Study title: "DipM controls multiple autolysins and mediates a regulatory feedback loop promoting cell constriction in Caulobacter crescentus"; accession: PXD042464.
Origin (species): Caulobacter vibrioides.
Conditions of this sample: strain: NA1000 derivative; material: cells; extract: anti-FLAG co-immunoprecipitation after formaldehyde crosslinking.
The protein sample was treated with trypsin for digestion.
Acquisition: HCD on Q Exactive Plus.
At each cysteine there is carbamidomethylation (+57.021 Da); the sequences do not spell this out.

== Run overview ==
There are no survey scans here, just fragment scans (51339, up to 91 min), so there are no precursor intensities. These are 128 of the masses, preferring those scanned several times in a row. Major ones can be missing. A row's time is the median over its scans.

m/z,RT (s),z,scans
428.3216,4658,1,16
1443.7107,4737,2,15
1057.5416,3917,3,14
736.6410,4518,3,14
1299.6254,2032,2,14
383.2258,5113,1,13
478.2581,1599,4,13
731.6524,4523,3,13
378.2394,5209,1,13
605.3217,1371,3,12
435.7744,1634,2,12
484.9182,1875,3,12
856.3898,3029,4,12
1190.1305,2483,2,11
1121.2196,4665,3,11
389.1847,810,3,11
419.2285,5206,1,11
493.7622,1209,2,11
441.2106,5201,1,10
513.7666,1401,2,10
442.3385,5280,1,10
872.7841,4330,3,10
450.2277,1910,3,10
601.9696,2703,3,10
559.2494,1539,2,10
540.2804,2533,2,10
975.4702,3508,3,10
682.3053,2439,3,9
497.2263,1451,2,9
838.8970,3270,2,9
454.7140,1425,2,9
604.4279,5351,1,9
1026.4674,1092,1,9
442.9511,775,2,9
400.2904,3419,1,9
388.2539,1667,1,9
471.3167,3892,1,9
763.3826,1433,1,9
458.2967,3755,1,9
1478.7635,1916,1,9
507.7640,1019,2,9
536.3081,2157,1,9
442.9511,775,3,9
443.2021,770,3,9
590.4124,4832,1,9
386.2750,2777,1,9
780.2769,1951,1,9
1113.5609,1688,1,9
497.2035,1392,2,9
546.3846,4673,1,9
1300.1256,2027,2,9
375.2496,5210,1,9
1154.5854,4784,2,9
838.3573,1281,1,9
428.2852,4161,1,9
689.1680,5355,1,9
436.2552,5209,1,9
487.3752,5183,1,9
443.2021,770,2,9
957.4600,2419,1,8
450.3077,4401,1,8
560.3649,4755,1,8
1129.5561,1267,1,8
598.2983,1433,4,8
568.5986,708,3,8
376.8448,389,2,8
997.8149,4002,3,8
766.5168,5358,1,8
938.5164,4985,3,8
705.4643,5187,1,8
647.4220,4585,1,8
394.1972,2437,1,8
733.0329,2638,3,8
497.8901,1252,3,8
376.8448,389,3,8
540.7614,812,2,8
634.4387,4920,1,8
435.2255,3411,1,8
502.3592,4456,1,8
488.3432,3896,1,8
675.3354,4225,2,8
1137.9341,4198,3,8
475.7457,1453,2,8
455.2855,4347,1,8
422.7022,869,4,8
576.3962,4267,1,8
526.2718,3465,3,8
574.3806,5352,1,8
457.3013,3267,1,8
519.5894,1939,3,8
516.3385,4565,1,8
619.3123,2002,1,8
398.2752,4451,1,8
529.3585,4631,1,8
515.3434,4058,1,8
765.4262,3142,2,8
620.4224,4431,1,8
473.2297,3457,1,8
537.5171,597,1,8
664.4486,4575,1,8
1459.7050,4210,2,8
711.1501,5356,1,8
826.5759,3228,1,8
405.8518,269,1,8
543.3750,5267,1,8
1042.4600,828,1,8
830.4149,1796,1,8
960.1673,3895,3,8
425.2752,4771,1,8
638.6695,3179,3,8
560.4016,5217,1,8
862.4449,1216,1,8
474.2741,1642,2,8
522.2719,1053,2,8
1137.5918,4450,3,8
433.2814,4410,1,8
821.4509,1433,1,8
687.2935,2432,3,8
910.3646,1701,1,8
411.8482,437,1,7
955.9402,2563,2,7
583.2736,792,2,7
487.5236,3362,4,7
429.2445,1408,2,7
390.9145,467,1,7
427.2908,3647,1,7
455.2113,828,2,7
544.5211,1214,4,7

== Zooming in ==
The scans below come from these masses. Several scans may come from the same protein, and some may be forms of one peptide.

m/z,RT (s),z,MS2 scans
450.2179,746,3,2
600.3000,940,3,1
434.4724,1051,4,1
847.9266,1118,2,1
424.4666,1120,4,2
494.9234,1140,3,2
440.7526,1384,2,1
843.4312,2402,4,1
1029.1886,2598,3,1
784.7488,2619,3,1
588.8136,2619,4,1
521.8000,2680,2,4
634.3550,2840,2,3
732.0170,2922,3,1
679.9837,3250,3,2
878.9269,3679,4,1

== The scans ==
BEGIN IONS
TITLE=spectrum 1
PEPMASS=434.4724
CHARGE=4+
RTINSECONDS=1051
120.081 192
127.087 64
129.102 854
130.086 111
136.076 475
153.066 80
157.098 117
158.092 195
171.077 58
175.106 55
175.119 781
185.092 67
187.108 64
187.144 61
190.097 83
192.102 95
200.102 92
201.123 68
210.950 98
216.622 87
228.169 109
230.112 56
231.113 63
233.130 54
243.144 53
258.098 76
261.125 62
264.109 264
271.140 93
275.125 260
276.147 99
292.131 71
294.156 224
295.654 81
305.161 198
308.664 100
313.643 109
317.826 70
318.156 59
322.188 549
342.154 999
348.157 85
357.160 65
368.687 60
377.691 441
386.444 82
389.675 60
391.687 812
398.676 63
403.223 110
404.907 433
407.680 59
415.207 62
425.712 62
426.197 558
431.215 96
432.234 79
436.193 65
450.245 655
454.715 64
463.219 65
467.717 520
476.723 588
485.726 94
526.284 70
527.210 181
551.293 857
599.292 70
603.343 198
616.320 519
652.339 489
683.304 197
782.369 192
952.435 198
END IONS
Peptide: GVHHHDVSTITTQFR (prob. 99%)
Protein: GTP cyclohydrolase 1 (folE, Q9AAY3)
Annotated peaks:
| m/z | ion |
|---|---|
| 120.081 | immonium F |
| 129.102 | a_2 |
| 157.098 | b_2 |
| 158.092 | y_1-NH3 |
| 175.119 | y_1 |
| 187.108 | VS internal |
| 190.097 | b_5+++ |
| 230.112 | TQ internal |
| 275.125 | HH internal |
| 276.147 | y_4++ |
| 294.156 | b_3 |
| 305.161 | y_2-NH3 |
| 322.188 | y_2 |
| 342.154 | b_6++ |
| 391.687 | b_7++ |
| 403.223 | a_4 |
| 426.197 | b_8-H2O++ |
| 431.215 | b_4 |
| 432.234 | y_3-H2O |
| 450.245 | y_3 |
| 476.723 | b_9-H2O++ |
| 485.726 | b_9++ |
| 527.210 | HHHD internal |
| 551.293 | y_4 |
| 652.339 | y_5 |
| 683.304 | b_6 |
| 782.369 | b_7 |
| 952.435 | b_9-H2O |

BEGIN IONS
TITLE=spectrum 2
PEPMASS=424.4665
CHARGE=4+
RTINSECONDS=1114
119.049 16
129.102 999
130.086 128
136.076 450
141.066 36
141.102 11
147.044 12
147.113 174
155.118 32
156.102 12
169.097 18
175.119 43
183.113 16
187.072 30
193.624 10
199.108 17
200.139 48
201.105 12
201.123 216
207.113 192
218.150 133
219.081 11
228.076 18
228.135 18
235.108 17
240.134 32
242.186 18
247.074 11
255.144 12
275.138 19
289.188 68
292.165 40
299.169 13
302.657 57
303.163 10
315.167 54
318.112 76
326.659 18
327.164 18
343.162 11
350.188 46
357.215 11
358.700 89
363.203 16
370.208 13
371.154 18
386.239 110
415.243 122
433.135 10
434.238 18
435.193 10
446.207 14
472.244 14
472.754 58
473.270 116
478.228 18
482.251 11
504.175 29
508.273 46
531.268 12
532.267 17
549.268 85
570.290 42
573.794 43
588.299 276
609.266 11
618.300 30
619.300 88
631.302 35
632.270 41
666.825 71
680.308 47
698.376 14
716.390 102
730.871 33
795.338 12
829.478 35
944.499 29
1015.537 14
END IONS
Peptide: AYKADMADLKDSPAAK (prob. 99%)
Protein: Lysozyme inhibitor LprI-like N-terminal domain-containing protein (CCNA_03089, A0A0H3CBD6)
Annotated peaks:
| m/z | ion |
|---|---|
| 129.102 | y_1-H2O |
| 130.086 | y_1-NH3 |
| 136.076 | immonium Y |
| 141.102 | PA-CO internal |
| 147.113 | y_1 |
| 169.097 | PA internal |
| 187.072 | AD internal |
| 193.624 | y_4++ |
| 200.139 | y_2-H2O |
| 201.123 | y_2-NH3 |
| 207.113 | a_2 |
| 218.150 | y_2 |
| 219.081 | DM-CO internal |
| 228.135 | y_5-H2O++ |
| 235.108 | b_2 |
| 240.134 | PAA internal |
| 242.186 | LK internal |
| 247.074 | DM internal |
| 275.138 | b_5++ |
| 289.188 | y_3 |
| 292.165 | YK internal |
| 315.167 | KAD internal |
| 318.112 | ADM internal |
| 327.164 | SPAA internal |
| 350.188 | y_7-NH3++ |
| 357.215 | DLK internal |
| 358.700 | y_7++ |
| 363.203 | b_3 |
| 371.154 | DSPA internal |
| 386.239 | y_4 |
| 415.243 | y_8++ |
| 433.135 | DMAD internal |
| 434.238 | b_4 |
| 446.207 | KADM internal |
| 472.754 | y_9++ |
| 473.270 | y_5 |
| 478.228 | YKAD internal |
| 508.273 | y_10++ |
| 549.268 | b_5 |
| 570.290 | y_6-H2O |
| 573.794 | y_11++ |
| 588.299 | y_6 |
| 631.302 | y_12++ |
| 666.825 | y_13++ |
| 680.308 | b_6 |
| 698.376 | y_7-H2O |
| 716.390 | y_7 |
| 730.871 | y_14++ |
| 829.478 | y_8 |
| 944.499 | y_9 |
| 1015.537 | y_10 |

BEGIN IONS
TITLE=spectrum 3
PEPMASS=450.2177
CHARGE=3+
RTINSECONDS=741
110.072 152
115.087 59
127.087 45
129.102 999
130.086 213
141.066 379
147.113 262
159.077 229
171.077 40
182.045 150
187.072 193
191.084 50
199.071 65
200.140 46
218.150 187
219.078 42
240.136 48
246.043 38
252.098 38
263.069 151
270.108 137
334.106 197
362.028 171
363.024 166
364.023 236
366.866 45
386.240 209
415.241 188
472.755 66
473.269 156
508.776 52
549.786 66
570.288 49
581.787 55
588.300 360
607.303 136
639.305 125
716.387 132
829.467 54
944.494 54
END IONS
Compared with scan 2, the neutral mass is about 346.21 Da lighter. Shared peaks include that scan's y_4, y_5, y_6, y_7, y_8, y_8++, y_9 and y_9++. Moved by the same mass: that scan's b_6 to 334.106 (b_3 here).
Peptide: ADM[Oxidation]ADLKDSPAAK (prob. 99%)
Protein: Lysozyme inhibitor LprI-like N-terminal domain-containing protein (CCNA_03089, A0A0H3CBD6)
Annotated peaks:
| m/z | ion |
|---|---|
| 129.102 | y_1-H2O |
| 130.086 | y_1-NH3 |
| 147.113 | y_1 |
| 159.077 | a_2 |
| 187.072 | b_2 |
| 191.084 | M[Oxidation]A-CO internal |
| 200.140 | y_2-H2O |
| 218.150 | y_2 |
| 219.078 | M[Oxidation]A internal |
| 240.136 | PAA internal |
| 263.069 | DM[Oxidation] internal |
| 270.108 | b_3-CH4SO |
| 334.106 | b_3 |
| 386.240 | y_4 |
| 415.241 | y_8++ |
| 472.755 | y_9++ |
| 473.269 | y_5 |
| 570.288 | y_6-H2O |
| 581.787 | y_11++ |
| 588.300 | y_6 |
| 607.303 | y_12-CH4SO++ |
| 639.305 | y_12++ |
| 716.387 | y_7 |
| 829.467 | y_8 |
| 944.494 | y_9 |

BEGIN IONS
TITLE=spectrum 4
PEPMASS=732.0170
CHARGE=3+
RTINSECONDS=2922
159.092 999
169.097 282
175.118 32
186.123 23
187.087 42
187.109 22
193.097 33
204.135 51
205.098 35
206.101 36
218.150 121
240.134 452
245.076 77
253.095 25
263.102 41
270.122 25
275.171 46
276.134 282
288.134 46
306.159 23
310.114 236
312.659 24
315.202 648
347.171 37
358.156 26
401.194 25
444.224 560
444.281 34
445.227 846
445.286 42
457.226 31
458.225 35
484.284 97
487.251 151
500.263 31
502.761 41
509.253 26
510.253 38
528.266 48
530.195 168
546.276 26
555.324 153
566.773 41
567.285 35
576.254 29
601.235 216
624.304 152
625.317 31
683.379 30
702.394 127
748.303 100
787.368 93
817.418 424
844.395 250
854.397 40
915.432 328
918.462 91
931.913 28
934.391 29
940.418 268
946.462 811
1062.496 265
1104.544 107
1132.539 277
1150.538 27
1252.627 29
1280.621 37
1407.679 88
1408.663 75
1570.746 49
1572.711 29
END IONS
Peptide: RVVEAFDEWFAGYHGDPAK (prob. 99%)
Protein: GTP cyclohydrolase 1 (folE, Q9AAY3)
Annotated peaks:
| m/z | ion |
|---|---|
| 159.092 | immonium W |
| 169.097 | PA internal |
| 218.150 | y_2 |
| 245.076 | DE internal |
| 263.102 | FD internal |
| 276.134 | FAG internal |
| 310.114 | HGD internal |
| 312.659 | y_6++ |
| 315.202 | y_3 |
| 458.225 | y_9++ |
| 484.284 | b_4 |
| 487.251 | y_5 |
| 555.324 | b_5 |
| 566.773 | b_9++ |
| 624.304 | y_6 |
| 702.394 | b_6 |
| 787.368 | y_7 |
| 817.418 | b_7 |
| 844.395 | y_8 |
| 854.397 | b_14++ |
| 915.432 | y_9 |
| 918.462 | a_8 |
| 931.913 | b_16-NH3++ |
| 940.418 | b_16++ |
| 946.462 | b_8 |
| 1062.496 | y_10 |
| 1104.544 | a_9 |
| 1132.539 | b_9 |
| 1407.679 | b_12 |
| 1570.746 | b_13 |

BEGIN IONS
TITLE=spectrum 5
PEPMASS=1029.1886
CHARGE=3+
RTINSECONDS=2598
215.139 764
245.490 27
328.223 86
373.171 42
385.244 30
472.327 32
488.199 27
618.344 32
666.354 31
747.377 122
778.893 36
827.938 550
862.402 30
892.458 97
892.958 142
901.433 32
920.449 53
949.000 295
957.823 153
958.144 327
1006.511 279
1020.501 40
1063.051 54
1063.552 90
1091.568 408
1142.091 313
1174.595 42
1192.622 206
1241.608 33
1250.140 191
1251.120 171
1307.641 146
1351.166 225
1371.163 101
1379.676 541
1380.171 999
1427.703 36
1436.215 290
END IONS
Peptide: TLIGSDDTTGLDLEPVQRPSKDEAMAAVR (prob. 99%)
Protein: GTP cyclohydrolase 1 (folE, Q9AAY3)
Annotated peaks:
| m/z | ion |
|---|---|
| 215.139 | b_2 |
| 328.223 | b_3 |
| 373.171 | KDE internal |
| 385.244 | b_4 |
| 618.344 | y_6 |
| 747.377 | y_7 |
| 827.938 | y_15++ |
| 862.402 | y_8 |
| 892.458 | y_16++ |
| 892.958 | y_16++ 13C |
| 949.000 | y_17++ |
| 1006.511 | y_18++ |
| 1063.051 | y_19++ |
| 1063.552 | y_19++ 13C |
| 1091.568 | y_20++ |
| 1142.091 | y_21++ |
| 1174.595 | y_11 |
| 1192.622 | y_22++ |
| 1241.608 | y_23-NH3++ |
| 1250.140 | y_23++ |
| 1307.641 | y_24++ |
| 1351.166 | y_25++ |
| 1371.163 | b_26++ |
| 1379.676 | y_26++ |
| 1380.171 | y_26++ 13C |
| 1427.703 | y_27-NH3++ |
| 1436.215 | y_27++ |

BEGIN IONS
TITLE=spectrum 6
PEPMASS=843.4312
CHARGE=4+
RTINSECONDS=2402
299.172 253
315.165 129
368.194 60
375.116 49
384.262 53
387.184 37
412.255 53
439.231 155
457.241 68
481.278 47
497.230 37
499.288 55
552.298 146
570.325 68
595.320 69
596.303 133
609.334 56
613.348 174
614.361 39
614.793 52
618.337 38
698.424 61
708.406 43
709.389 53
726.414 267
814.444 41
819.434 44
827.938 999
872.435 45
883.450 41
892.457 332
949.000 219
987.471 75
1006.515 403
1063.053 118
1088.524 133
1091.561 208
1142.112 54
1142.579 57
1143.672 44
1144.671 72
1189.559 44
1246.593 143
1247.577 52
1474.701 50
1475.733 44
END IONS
Against scan 5, the neutral mass is about 285.15 Da heavier. Recurring here: that scan's y_6, y_15++, y_16++, y_17++, y_18++, y_19++ and y_20++.
Peptide: ERTLIGSDDTTGLDLEPVQRPSKDEAMAAVR (prob. 90%)
Protein: GTP cyclohydrolase 1 (folE, Q9AAY3)
Annotated peaks:
| m/z | ion |
|---|---|
| 375.116 | GSDD internal |
| 387.184 | TGLD internal |
| 552.298 | y_15+++ |
| 614.793 | b_12-H2O++ |
| 618.337 | y_6 |
| 819.434 | y_15-NH3++ |
| 827.938 | y_15++ |
| 872.435 | b_8 |
| 883.450 | y_16-H2O++ |
| 892.457 | y_16++ |
| 949.000 | y_17++ |
| 987.471 | b_9 |
| 1006.515 | y_18++ |
| 1063.053 | y_19++ |
| 1088.524 | b_10 |
| 1091.561 | y_20++ |
| 1189.559 | b_11 |
| 1246.593 | b_12 |
| 1474.701 | b_14 |

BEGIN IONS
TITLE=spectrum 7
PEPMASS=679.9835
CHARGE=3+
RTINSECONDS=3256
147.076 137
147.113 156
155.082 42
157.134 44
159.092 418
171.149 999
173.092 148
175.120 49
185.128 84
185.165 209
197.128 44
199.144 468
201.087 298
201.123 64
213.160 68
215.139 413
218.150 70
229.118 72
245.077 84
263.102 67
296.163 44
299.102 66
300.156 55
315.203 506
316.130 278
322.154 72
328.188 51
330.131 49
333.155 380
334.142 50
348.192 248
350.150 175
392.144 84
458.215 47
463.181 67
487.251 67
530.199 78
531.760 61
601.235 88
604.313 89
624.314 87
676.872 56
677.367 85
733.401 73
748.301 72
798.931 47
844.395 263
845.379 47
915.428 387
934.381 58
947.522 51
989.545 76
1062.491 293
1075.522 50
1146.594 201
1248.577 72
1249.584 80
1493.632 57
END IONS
Compared with scan 4, this peptide measures about 156.10 Da lighter. Recurring here: scan 4's y_2, y_3, y_5, y_6, y_8, y_9, y_9++ and y_10. Shifted by that mass: that scan's b_4 to 328.188 (b_3 here).
Peptide: VVEAFDEWFAGYHGDPAK (prob. 99%)
Protein: GTP cyclohydrolase 1 (folE, Q9AAY3)
Annotated peaks:
| m/z | ion |
|---|---|
| 147.113 | y_1 |
| 159.092 | immonium W |
| 171.149 | a_2 |
| 173.092 | EA-CO internal |
| 199.144 | b_2 |
| 201.087 | EA internal |
| 201.123 | y_2-NH3 |
| 218.150 | y_2 |
| 229.118 | VE internal |
| 245.077 | DE internal |
| 263.102 | FD internal |
| 300.156 | VEA internal |
| 315.203 | y_3 |
| 316.130 | EW internal |
| 328.188 | b_3 |
| 334.142 | AFD internal |
| 392.144 | FDE internal |
| 458.215 | y_9++ |
| 463.181 | EAFD internal |
| 487.251 | y_5 |
| 531.760 | y_10++ |
| 624.314 | y_6 |
| 844.395 | y_8 |
| 915.428 | y_9 |
| 1062.491 | y_10 |
| 1248.577 | y_11 |
| 1249.584 | y_11 13C |

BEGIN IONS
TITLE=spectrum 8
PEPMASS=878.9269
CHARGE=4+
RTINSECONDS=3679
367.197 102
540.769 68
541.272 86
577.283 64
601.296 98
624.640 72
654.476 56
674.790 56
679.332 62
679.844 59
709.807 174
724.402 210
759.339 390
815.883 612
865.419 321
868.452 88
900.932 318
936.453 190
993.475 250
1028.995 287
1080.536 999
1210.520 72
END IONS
Peptide: HGPTSEWDTAAGHAVLVAAGGAFTQPDGSPFLYGK (prob. 90%)
Protein: 3'(2'),5'-bisphosphate nucleotidase CysQ (cysQ, A0A0H3CCK9)
Annotated peaks:
| m/z | ion |
|---|---|
| 367.197 | y_3 |
| 540.769 | y_10++ |
| 541.272 | y_10++ 13C |
| 577.283 | b_17+++ |
| 624.640 | b_19+++ |
| 709.807 | b_14++ |
| 724.402 | y_6 |
| 759.339 | b_15++ |
| 815.883 | b_16++ |
| 865.419 | b_17++ |
| 868.452 | y_8 |
| 900.932 | b_18++ |
| 936.453 | b_19++ |
| 993.475 | b_21++ |
| 1028.995 | b_22++ |
| 1080.536 | y_10 |
| 1210.520 | b_12 |

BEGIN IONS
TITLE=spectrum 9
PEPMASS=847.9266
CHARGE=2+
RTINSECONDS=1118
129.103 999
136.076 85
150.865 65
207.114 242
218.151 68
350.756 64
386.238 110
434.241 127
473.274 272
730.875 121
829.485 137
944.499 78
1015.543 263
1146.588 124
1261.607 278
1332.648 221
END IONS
The same neutral mass as scan 2, in a different charge state and at about the same time. The peaks in common include scan 2's b_4, y_2, y_4, y_5, y_8, y_9, y_10 and y_14++.
Peptide: AYKADMADLKDSPAAK (prob. 99%)
Protein: Lysozyme inhibitor LprI-like N-terminal domain-containing protein (CCNA_03089, A0A0H3CBD6)
Annotated peaks:
| m/z | ion |
|---|---|
| 129.103 | y_1-H2O |
| 136.076 | immonium Y |
| 207.114 | a_2 |
| 218.151 | y_2 |
| 386.238 | y_4 |
| 434.241 | b_4 |
| 473.274 | y_5 |
| 730.875 | y_14++ |
| 829.485 | y_8 |
| 944.499 | y_9 |
| 1015.543 | y_10 |
| 1146.588 | y_11 |
| 1261.607 | y_12 |
| 1332.648 | y_13 |

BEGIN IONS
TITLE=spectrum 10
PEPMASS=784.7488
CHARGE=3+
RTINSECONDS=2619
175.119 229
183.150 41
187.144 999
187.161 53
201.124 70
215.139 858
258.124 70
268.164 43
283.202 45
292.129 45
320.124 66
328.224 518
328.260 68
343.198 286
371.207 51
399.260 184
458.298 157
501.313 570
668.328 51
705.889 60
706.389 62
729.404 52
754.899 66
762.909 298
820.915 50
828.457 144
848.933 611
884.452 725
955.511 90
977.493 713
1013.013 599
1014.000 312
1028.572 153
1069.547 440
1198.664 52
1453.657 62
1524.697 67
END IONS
Peptide: TLLAWAGDNPEREGLIDTPKR (prob. 99%)
Protein: GTP cyclohydrolase 1 (folE, Q9AAY3)
Annotated peaks:
| m/z | ion |
|---|---|
| 175.119 | y_1 |
| 187.144 | a_2 |
| 215.139 | b_2 |
| 258.124 | AW internal |
| 328.224 | b_3 |
| 371.207 | LAW internal |
| 399.260 | b_4 |
| 501.313 | y_4 |
| 705.889 | y_12++ |
| 706.389 | y_12++ 13C |
| 762.909 | y_13++ |
| 848.933 | y_15++ |
| 884.452 | y_16++ |
| 977.493 | y_17++ |
| 1013.013 | y_18++ |
| 1028.572 | y_9 |
| 1069.547 | y_19++ |

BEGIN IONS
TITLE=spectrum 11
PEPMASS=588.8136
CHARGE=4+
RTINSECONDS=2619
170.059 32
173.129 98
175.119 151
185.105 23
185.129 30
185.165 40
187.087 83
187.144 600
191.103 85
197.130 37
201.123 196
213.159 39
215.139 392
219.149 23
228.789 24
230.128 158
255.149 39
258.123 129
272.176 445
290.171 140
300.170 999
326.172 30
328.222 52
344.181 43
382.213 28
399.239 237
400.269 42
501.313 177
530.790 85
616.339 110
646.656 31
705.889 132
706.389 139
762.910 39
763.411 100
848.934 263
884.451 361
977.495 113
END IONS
The same neutral mass as scan 10, at another charge and at about the same time. Recurring here: that scan's b_3, y_1, y_4, y_12++, y_13++, y_15++, y_16++ and y_17++.
Peptide: TLLAWAGDNPEREGLIDTPKR (prob. 99%)
Protein: GTP cyclohydrolase 1 (folE, Q9AAY3)
Annotated peaks:
| m/z | ion |
|---|---|
| 175.119 | y_1 |
| 185.129 | LA internal |
| 187.144 | a_2 |
| 197.130 | b_2-H2O |
| 215.139 | b_2 |
| 230.128 | AW-CO internal |
| 258.123 | AW internal |
| 328.222 | b_3 |
| 400.269 | y_3 |
| 501.313 | y_4 |
| 616.339 | y_5 |
| 705.889 | y_12++ |
| 706.389 | y_12++ 13C |
| 762.910 | y_13++ |
| 848.934 | y_15++ |
| 884.451 | y_16++ |
| 977.495 | y_17++ |

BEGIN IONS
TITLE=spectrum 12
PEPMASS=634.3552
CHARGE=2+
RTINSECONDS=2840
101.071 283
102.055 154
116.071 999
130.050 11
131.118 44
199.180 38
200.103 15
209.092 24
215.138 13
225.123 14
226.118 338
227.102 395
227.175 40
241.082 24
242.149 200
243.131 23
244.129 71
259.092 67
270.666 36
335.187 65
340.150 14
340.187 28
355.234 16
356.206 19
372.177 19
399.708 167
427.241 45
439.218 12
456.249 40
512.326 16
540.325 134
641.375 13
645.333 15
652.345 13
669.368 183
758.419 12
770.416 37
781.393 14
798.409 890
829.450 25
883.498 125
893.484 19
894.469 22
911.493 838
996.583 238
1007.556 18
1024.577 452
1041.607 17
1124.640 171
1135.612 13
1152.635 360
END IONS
Peptide: RAQALEELLQP (prob. 99%)
Protein: Lysozyme inhibitor LprI-like N-terminal domain-containing protein (CCNA_03089, A0A0H3CBD6)
Annotated peaks:
| m/z | ion |
|---|---|
| 101.071 | immonium Q |
| 102.055 | immonium E |
| 116.071 | y_1 |
| 199.180 | LL-CO internal |
| 200.103 | AQ internal |
| 226.118 | y_2-H2O |
| 227.102 | y_2-NH3 |
| 227.175 | LL internal |
| 241.082 | EE-H2O internal |
| 242.149 | LQ internal |
| 244.129 | y_2 |
| 259.092 | EE internal |
| 270.666 | b_5++ |
| 335.187 | b_6++ |
| 340.187 | y_3-NH3 |
| 355.234 | LLQ internal |
| 356.206 | b_3 |
| 372.177 | LEE internal |
| 399.708 | b_7++ |
| 427.241 | b_4 |
| 456.249 | b_8++ |
| 512.326 | a_5 |
| 540.325 | b_5 |
| 641.375 | a_6 |
| 652.345 | b_6-NH3 |
| 669.368 | b_6 |
| 770.416 | a_7 |
| 798.409 | b_7 |
| 883.498 | a_8 |
| 893.484 | b_8-H2O |
| 894.469 | b_8-NH3 |
| 911.493 | b_8 |
| 996.583 | a_9 |
| 1007.556 | b_9-NH3 |
| 1024.577 | b_9 |
| 1124.640 | a_10 |
| 1135.612 | b_10-NH3 |
| 1152.635 | b_10 |

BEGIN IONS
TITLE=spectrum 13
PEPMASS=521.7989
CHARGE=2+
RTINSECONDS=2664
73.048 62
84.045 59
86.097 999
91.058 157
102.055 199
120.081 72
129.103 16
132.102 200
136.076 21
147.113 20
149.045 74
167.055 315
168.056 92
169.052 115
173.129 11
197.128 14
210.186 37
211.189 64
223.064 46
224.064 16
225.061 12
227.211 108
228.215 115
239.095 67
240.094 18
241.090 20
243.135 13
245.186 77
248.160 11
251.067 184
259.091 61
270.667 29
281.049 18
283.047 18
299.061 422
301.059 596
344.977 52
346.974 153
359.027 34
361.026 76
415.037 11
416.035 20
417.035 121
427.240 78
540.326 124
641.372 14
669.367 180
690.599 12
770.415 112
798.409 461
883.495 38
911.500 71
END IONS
Against scan 12, the neutral mass is about 225.11 Da lighter. Shared peaks include that scan's b_4, b_5, b_5++, b_6, b_7 and b_8.
Peptide: RAQALEELL (prob. 98%)
Protein: Lysozyme inhibitor LprI-like N-terminal domain-containing protein (CCNA_03089, A0A0H3CBD6)
Annotated peaks:
| m/z | ion |
|---|---|
| 84.045 | immonium E-H2O |
| 86.097 | immonium L/I |
| 102.055 | immonium E |
| 132.102 | y_1 |
| 245.186 | y_2 |
| 270.667 | b_5++ |
| 427.240 | b_4 |
| 540.326 | b_5 |
| 641.372 | a_6 |
| 669.367 | b_6 |
| 770.415 | a_7 |
| 798.409 | b_7 |
| 883.495 | a_8 |
| 911.500 | b_8 |

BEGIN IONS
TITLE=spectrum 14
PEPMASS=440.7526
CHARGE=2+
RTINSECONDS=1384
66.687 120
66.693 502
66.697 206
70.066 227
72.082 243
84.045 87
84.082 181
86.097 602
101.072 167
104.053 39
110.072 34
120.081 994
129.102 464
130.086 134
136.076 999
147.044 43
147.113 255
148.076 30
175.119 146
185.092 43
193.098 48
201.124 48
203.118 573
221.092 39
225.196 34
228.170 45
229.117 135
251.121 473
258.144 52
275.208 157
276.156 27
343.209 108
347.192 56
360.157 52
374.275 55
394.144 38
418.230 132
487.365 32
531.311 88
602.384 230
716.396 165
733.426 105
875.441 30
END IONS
Peptide: FMDLVKK (prob. 99%)
Protein: GTP cyclohydrolase 1 (folE, Q9AAY3)
Annotated peaks:
| m/z | ion |
|---|---|
| 72.082 | immonium V |
| 84.082 | immonium K-NH3 |
| 86.097 | immonium L/I |
| 104.053 | immonium M |
| 120.081 | immonium F |
| 129.102 | y_1-H2O |
| 130.086 | y_1-NH3 |
| 147.113 | y_1 |
| 201.124 | DL-CO internal |
| 228.170 | VK internal |
| 229.117 | DL internal |
| 251.121 | a_2 |
| 275.208 | y_2 |
| 360.157 | MDL internal |
| 374.275 | y_3 |
| 394.144 | b_3 |
| 487.365 | y_4 |
| 602.384 | y_5 |
| 716.396 | y_6-NH3 |
| 733.426 | y_6 |

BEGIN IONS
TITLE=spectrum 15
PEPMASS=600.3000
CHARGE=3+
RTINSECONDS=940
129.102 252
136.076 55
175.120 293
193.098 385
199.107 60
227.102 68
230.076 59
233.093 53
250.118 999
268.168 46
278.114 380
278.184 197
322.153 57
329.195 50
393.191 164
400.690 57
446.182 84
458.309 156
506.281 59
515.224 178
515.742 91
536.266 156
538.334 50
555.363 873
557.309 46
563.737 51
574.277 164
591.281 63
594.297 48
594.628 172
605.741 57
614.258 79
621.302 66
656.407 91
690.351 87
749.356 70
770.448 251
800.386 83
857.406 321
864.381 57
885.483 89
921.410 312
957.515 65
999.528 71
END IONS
Peptide: CREKPENDNTPGILR (prob. 99%)
Protein: Lysozyme inhibitor LprI-like N-terminal domain-containing protein (CCNA_03089, A0A0H3CBD6)
Annotated peaks:
| m/z | ion |
|---|---|
| 175.120 | y_1 |
| 199.107 | TP internal |
| 227.102 | PE internal |
| 230.076 | ND internal |
| 268.168 | PGI internal |
| 278.184 | y_5++ |
| 400.690 | b_6++ |
| 446.182 | b_3 |
| 458.309 | y_4 |
| 515.224 | b_8++ |
| 538.334 | y_5-NH3 |
| 555.363 | y_5 |
| 563.737 | b_9-NH3++ |
| 574.277 | b_4 |
| 594.297 | precursor-H2O+++ |
| 594.628 | precursor-NH3+++ |
| 614.258 | b_10-NH3++ |
| 656.407 | y_6 |
| 770.448 | y_7 |
| 800.386 | b_6 |
| 885.483 | y_8 |
| 999.528 | y_9 |

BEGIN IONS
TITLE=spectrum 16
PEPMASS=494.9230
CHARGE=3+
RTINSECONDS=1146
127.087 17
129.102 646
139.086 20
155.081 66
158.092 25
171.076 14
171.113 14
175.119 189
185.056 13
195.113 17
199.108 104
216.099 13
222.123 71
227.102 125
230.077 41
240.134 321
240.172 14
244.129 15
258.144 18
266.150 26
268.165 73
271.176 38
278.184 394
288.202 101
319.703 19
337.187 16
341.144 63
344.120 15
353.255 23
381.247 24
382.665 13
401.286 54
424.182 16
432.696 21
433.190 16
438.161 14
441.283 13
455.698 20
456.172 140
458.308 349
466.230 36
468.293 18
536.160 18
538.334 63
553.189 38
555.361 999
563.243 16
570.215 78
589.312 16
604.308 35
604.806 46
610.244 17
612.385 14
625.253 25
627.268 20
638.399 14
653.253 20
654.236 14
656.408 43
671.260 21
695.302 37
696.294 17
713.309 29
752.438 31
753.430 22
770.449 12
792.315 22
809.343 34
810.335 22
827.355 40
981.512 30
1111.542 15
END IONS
Compared with scan 15, the neutral mass is about 316.13 Da lighter. Shared peaks include that scan's y_1, y_4, y_5, y_5++, y_6 and y_7. Moved by the same mass: that scan's b_4 to 258.144 (b_2 here).
Peptide: EKPENDNTPGILR (prob. 99%)
Protein: Lysozyme inhibitor LprI-like N-terminal domain-containing protein (CCNA_03089, A0A0H3CBD6)
Annotated peaks:
| m/z | ion |
|---|---|
| 127.087 | PG-CO internal |
| 155.081 | PG internal |
| 158.092 | y_1-NH3 |
| 171.113 | GI internal |
| 175.119 | y_1 |
| 199.108 | TP internal |
| 216.099 | NT internal |
| 227.102 | PE internal |
| 230.077 | ND internal |
| 240.134 | b_2-H2O |
| 258.144 | b_2 |
| 268.165 | PGI internal |
| 271.176 | y_2-NH3 |
| 278.184 | y_5++ |
| 288.202 | y_2 |
| 319.703 | y_6-H2O++ |
| 337.187 | b_3-H2O |
| 341.144 | PEN internal |
| 344.120 | NDN internal |
| 381.247 | PGIL internal |
| 401.286 | y_3 |
| 441.283 | y_4-NH3 |
| 455.698 | b_8-H2O++ |
| 456.172 | PEND internal |
| 458.308 | y_4 |
| 466.230 | b_4-H2O |
| 538.334 | y_5-NH3 |
| 555.361 | y_5 |
| 570.215 | PENDN internal |
| 604.308 | y_11-H2O++ |
| 604.806 | y_11-H2O++ 13C |
| 638.399 | y_6-H2O |
| 656.408 | y_6 |
| 671.260 | PENDNT internal |
| 695.302 | b_6-H2O |
| 713.309 | b_6 |
| 752.438 | y_7-H2O |
| 753.430 | y_7-NH3 |
| 770.449 | y_7 |
| 809.343 | b_7-H2O |
| 827.355 | b_7 |
| 981.512 | y_9-H2O |
| 1111.542 | y_10-NH3 |

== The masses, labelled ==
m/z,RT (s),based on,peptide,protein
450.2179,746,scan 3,ADM[Oxidation]ADLKDSPAAK,Lysozyme inhibitor LprI-like N-terminal domain-containing protein (A0A0H3CBD6)
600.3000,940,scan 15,CREKPENDNTPGILR,Lysozyme inhibitor LprI-like N-terminal domain-containing protein (A0A0H3CBD6)
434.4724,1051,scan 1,GVHHHDVSTITTQFR,folE
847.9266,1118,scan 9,AYKADMADLKDSPAAK,Lysozyme inhibitor LprI-like N-terminal domain-containing protein (A0A0H3CBD6)
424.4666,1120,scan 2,AYKADMADLKDSPAAK,Lysozyme inhibitor LprI-like N-terminal domain-containing protein (A0A0H3CBD6)
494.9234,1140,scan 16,EKPENDNTPGILR,Lysozyme inhibitor LprI-like N-terminal domain-containing protein (A0A0H3CBD6)
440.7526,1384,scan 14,FMDLVKK,folE
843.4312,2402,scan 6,ERTLIGSDDTTGLDLEPVQRPSKDEAMAAVR,folE
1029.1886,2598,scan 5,TLIGSDDTTGLDLEPVQRPSKDEAMAAVR,folE
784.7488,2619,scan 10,TLLAWAGDNPEREGLIDTPKR,folE
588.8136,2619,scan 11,TLLAWAGDNPEREGLIDTPKR,folE
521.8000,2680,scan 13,RAQALEELL,Lysozyme inhibitor LprI-like N-terminal domain-containing protein (A0A0H3CBD6)
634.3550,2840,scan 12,RAQALEELLQP,Lysozyme inhibitor LprI-like N-terminal domain-containing protein (A0A0H3CBD6)
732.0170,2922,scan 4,RVVEAFDEWFAGYHGDPAK,folE
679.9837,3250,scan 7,VVEAFDEWFAGYHGDPAK,folE
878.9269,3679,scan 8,HGPTSEWDTAAGHAVLVAAGGAFTQPDGSPFLYGK,cysQ

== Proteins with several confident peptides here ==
- Scans 1, 4, 5, 6, 7, 10, 11 and 14: 7 peptides of GTP cyclohydrolase 1 (folE, Q9AAY3). These scans cover residues 7-76, 179-193 and 206-212 of its 212 residues.
- Scans 2, 3, 9, 12, 13, 15 and 16: 6 peptides of Lysozyme inhibitor LprI-like N-terminal domain-containing protein (CCNA_03089, A0A0H3CBD6). These scans cover residues 37-51, 67-82 and 127-137 of its 137 residues.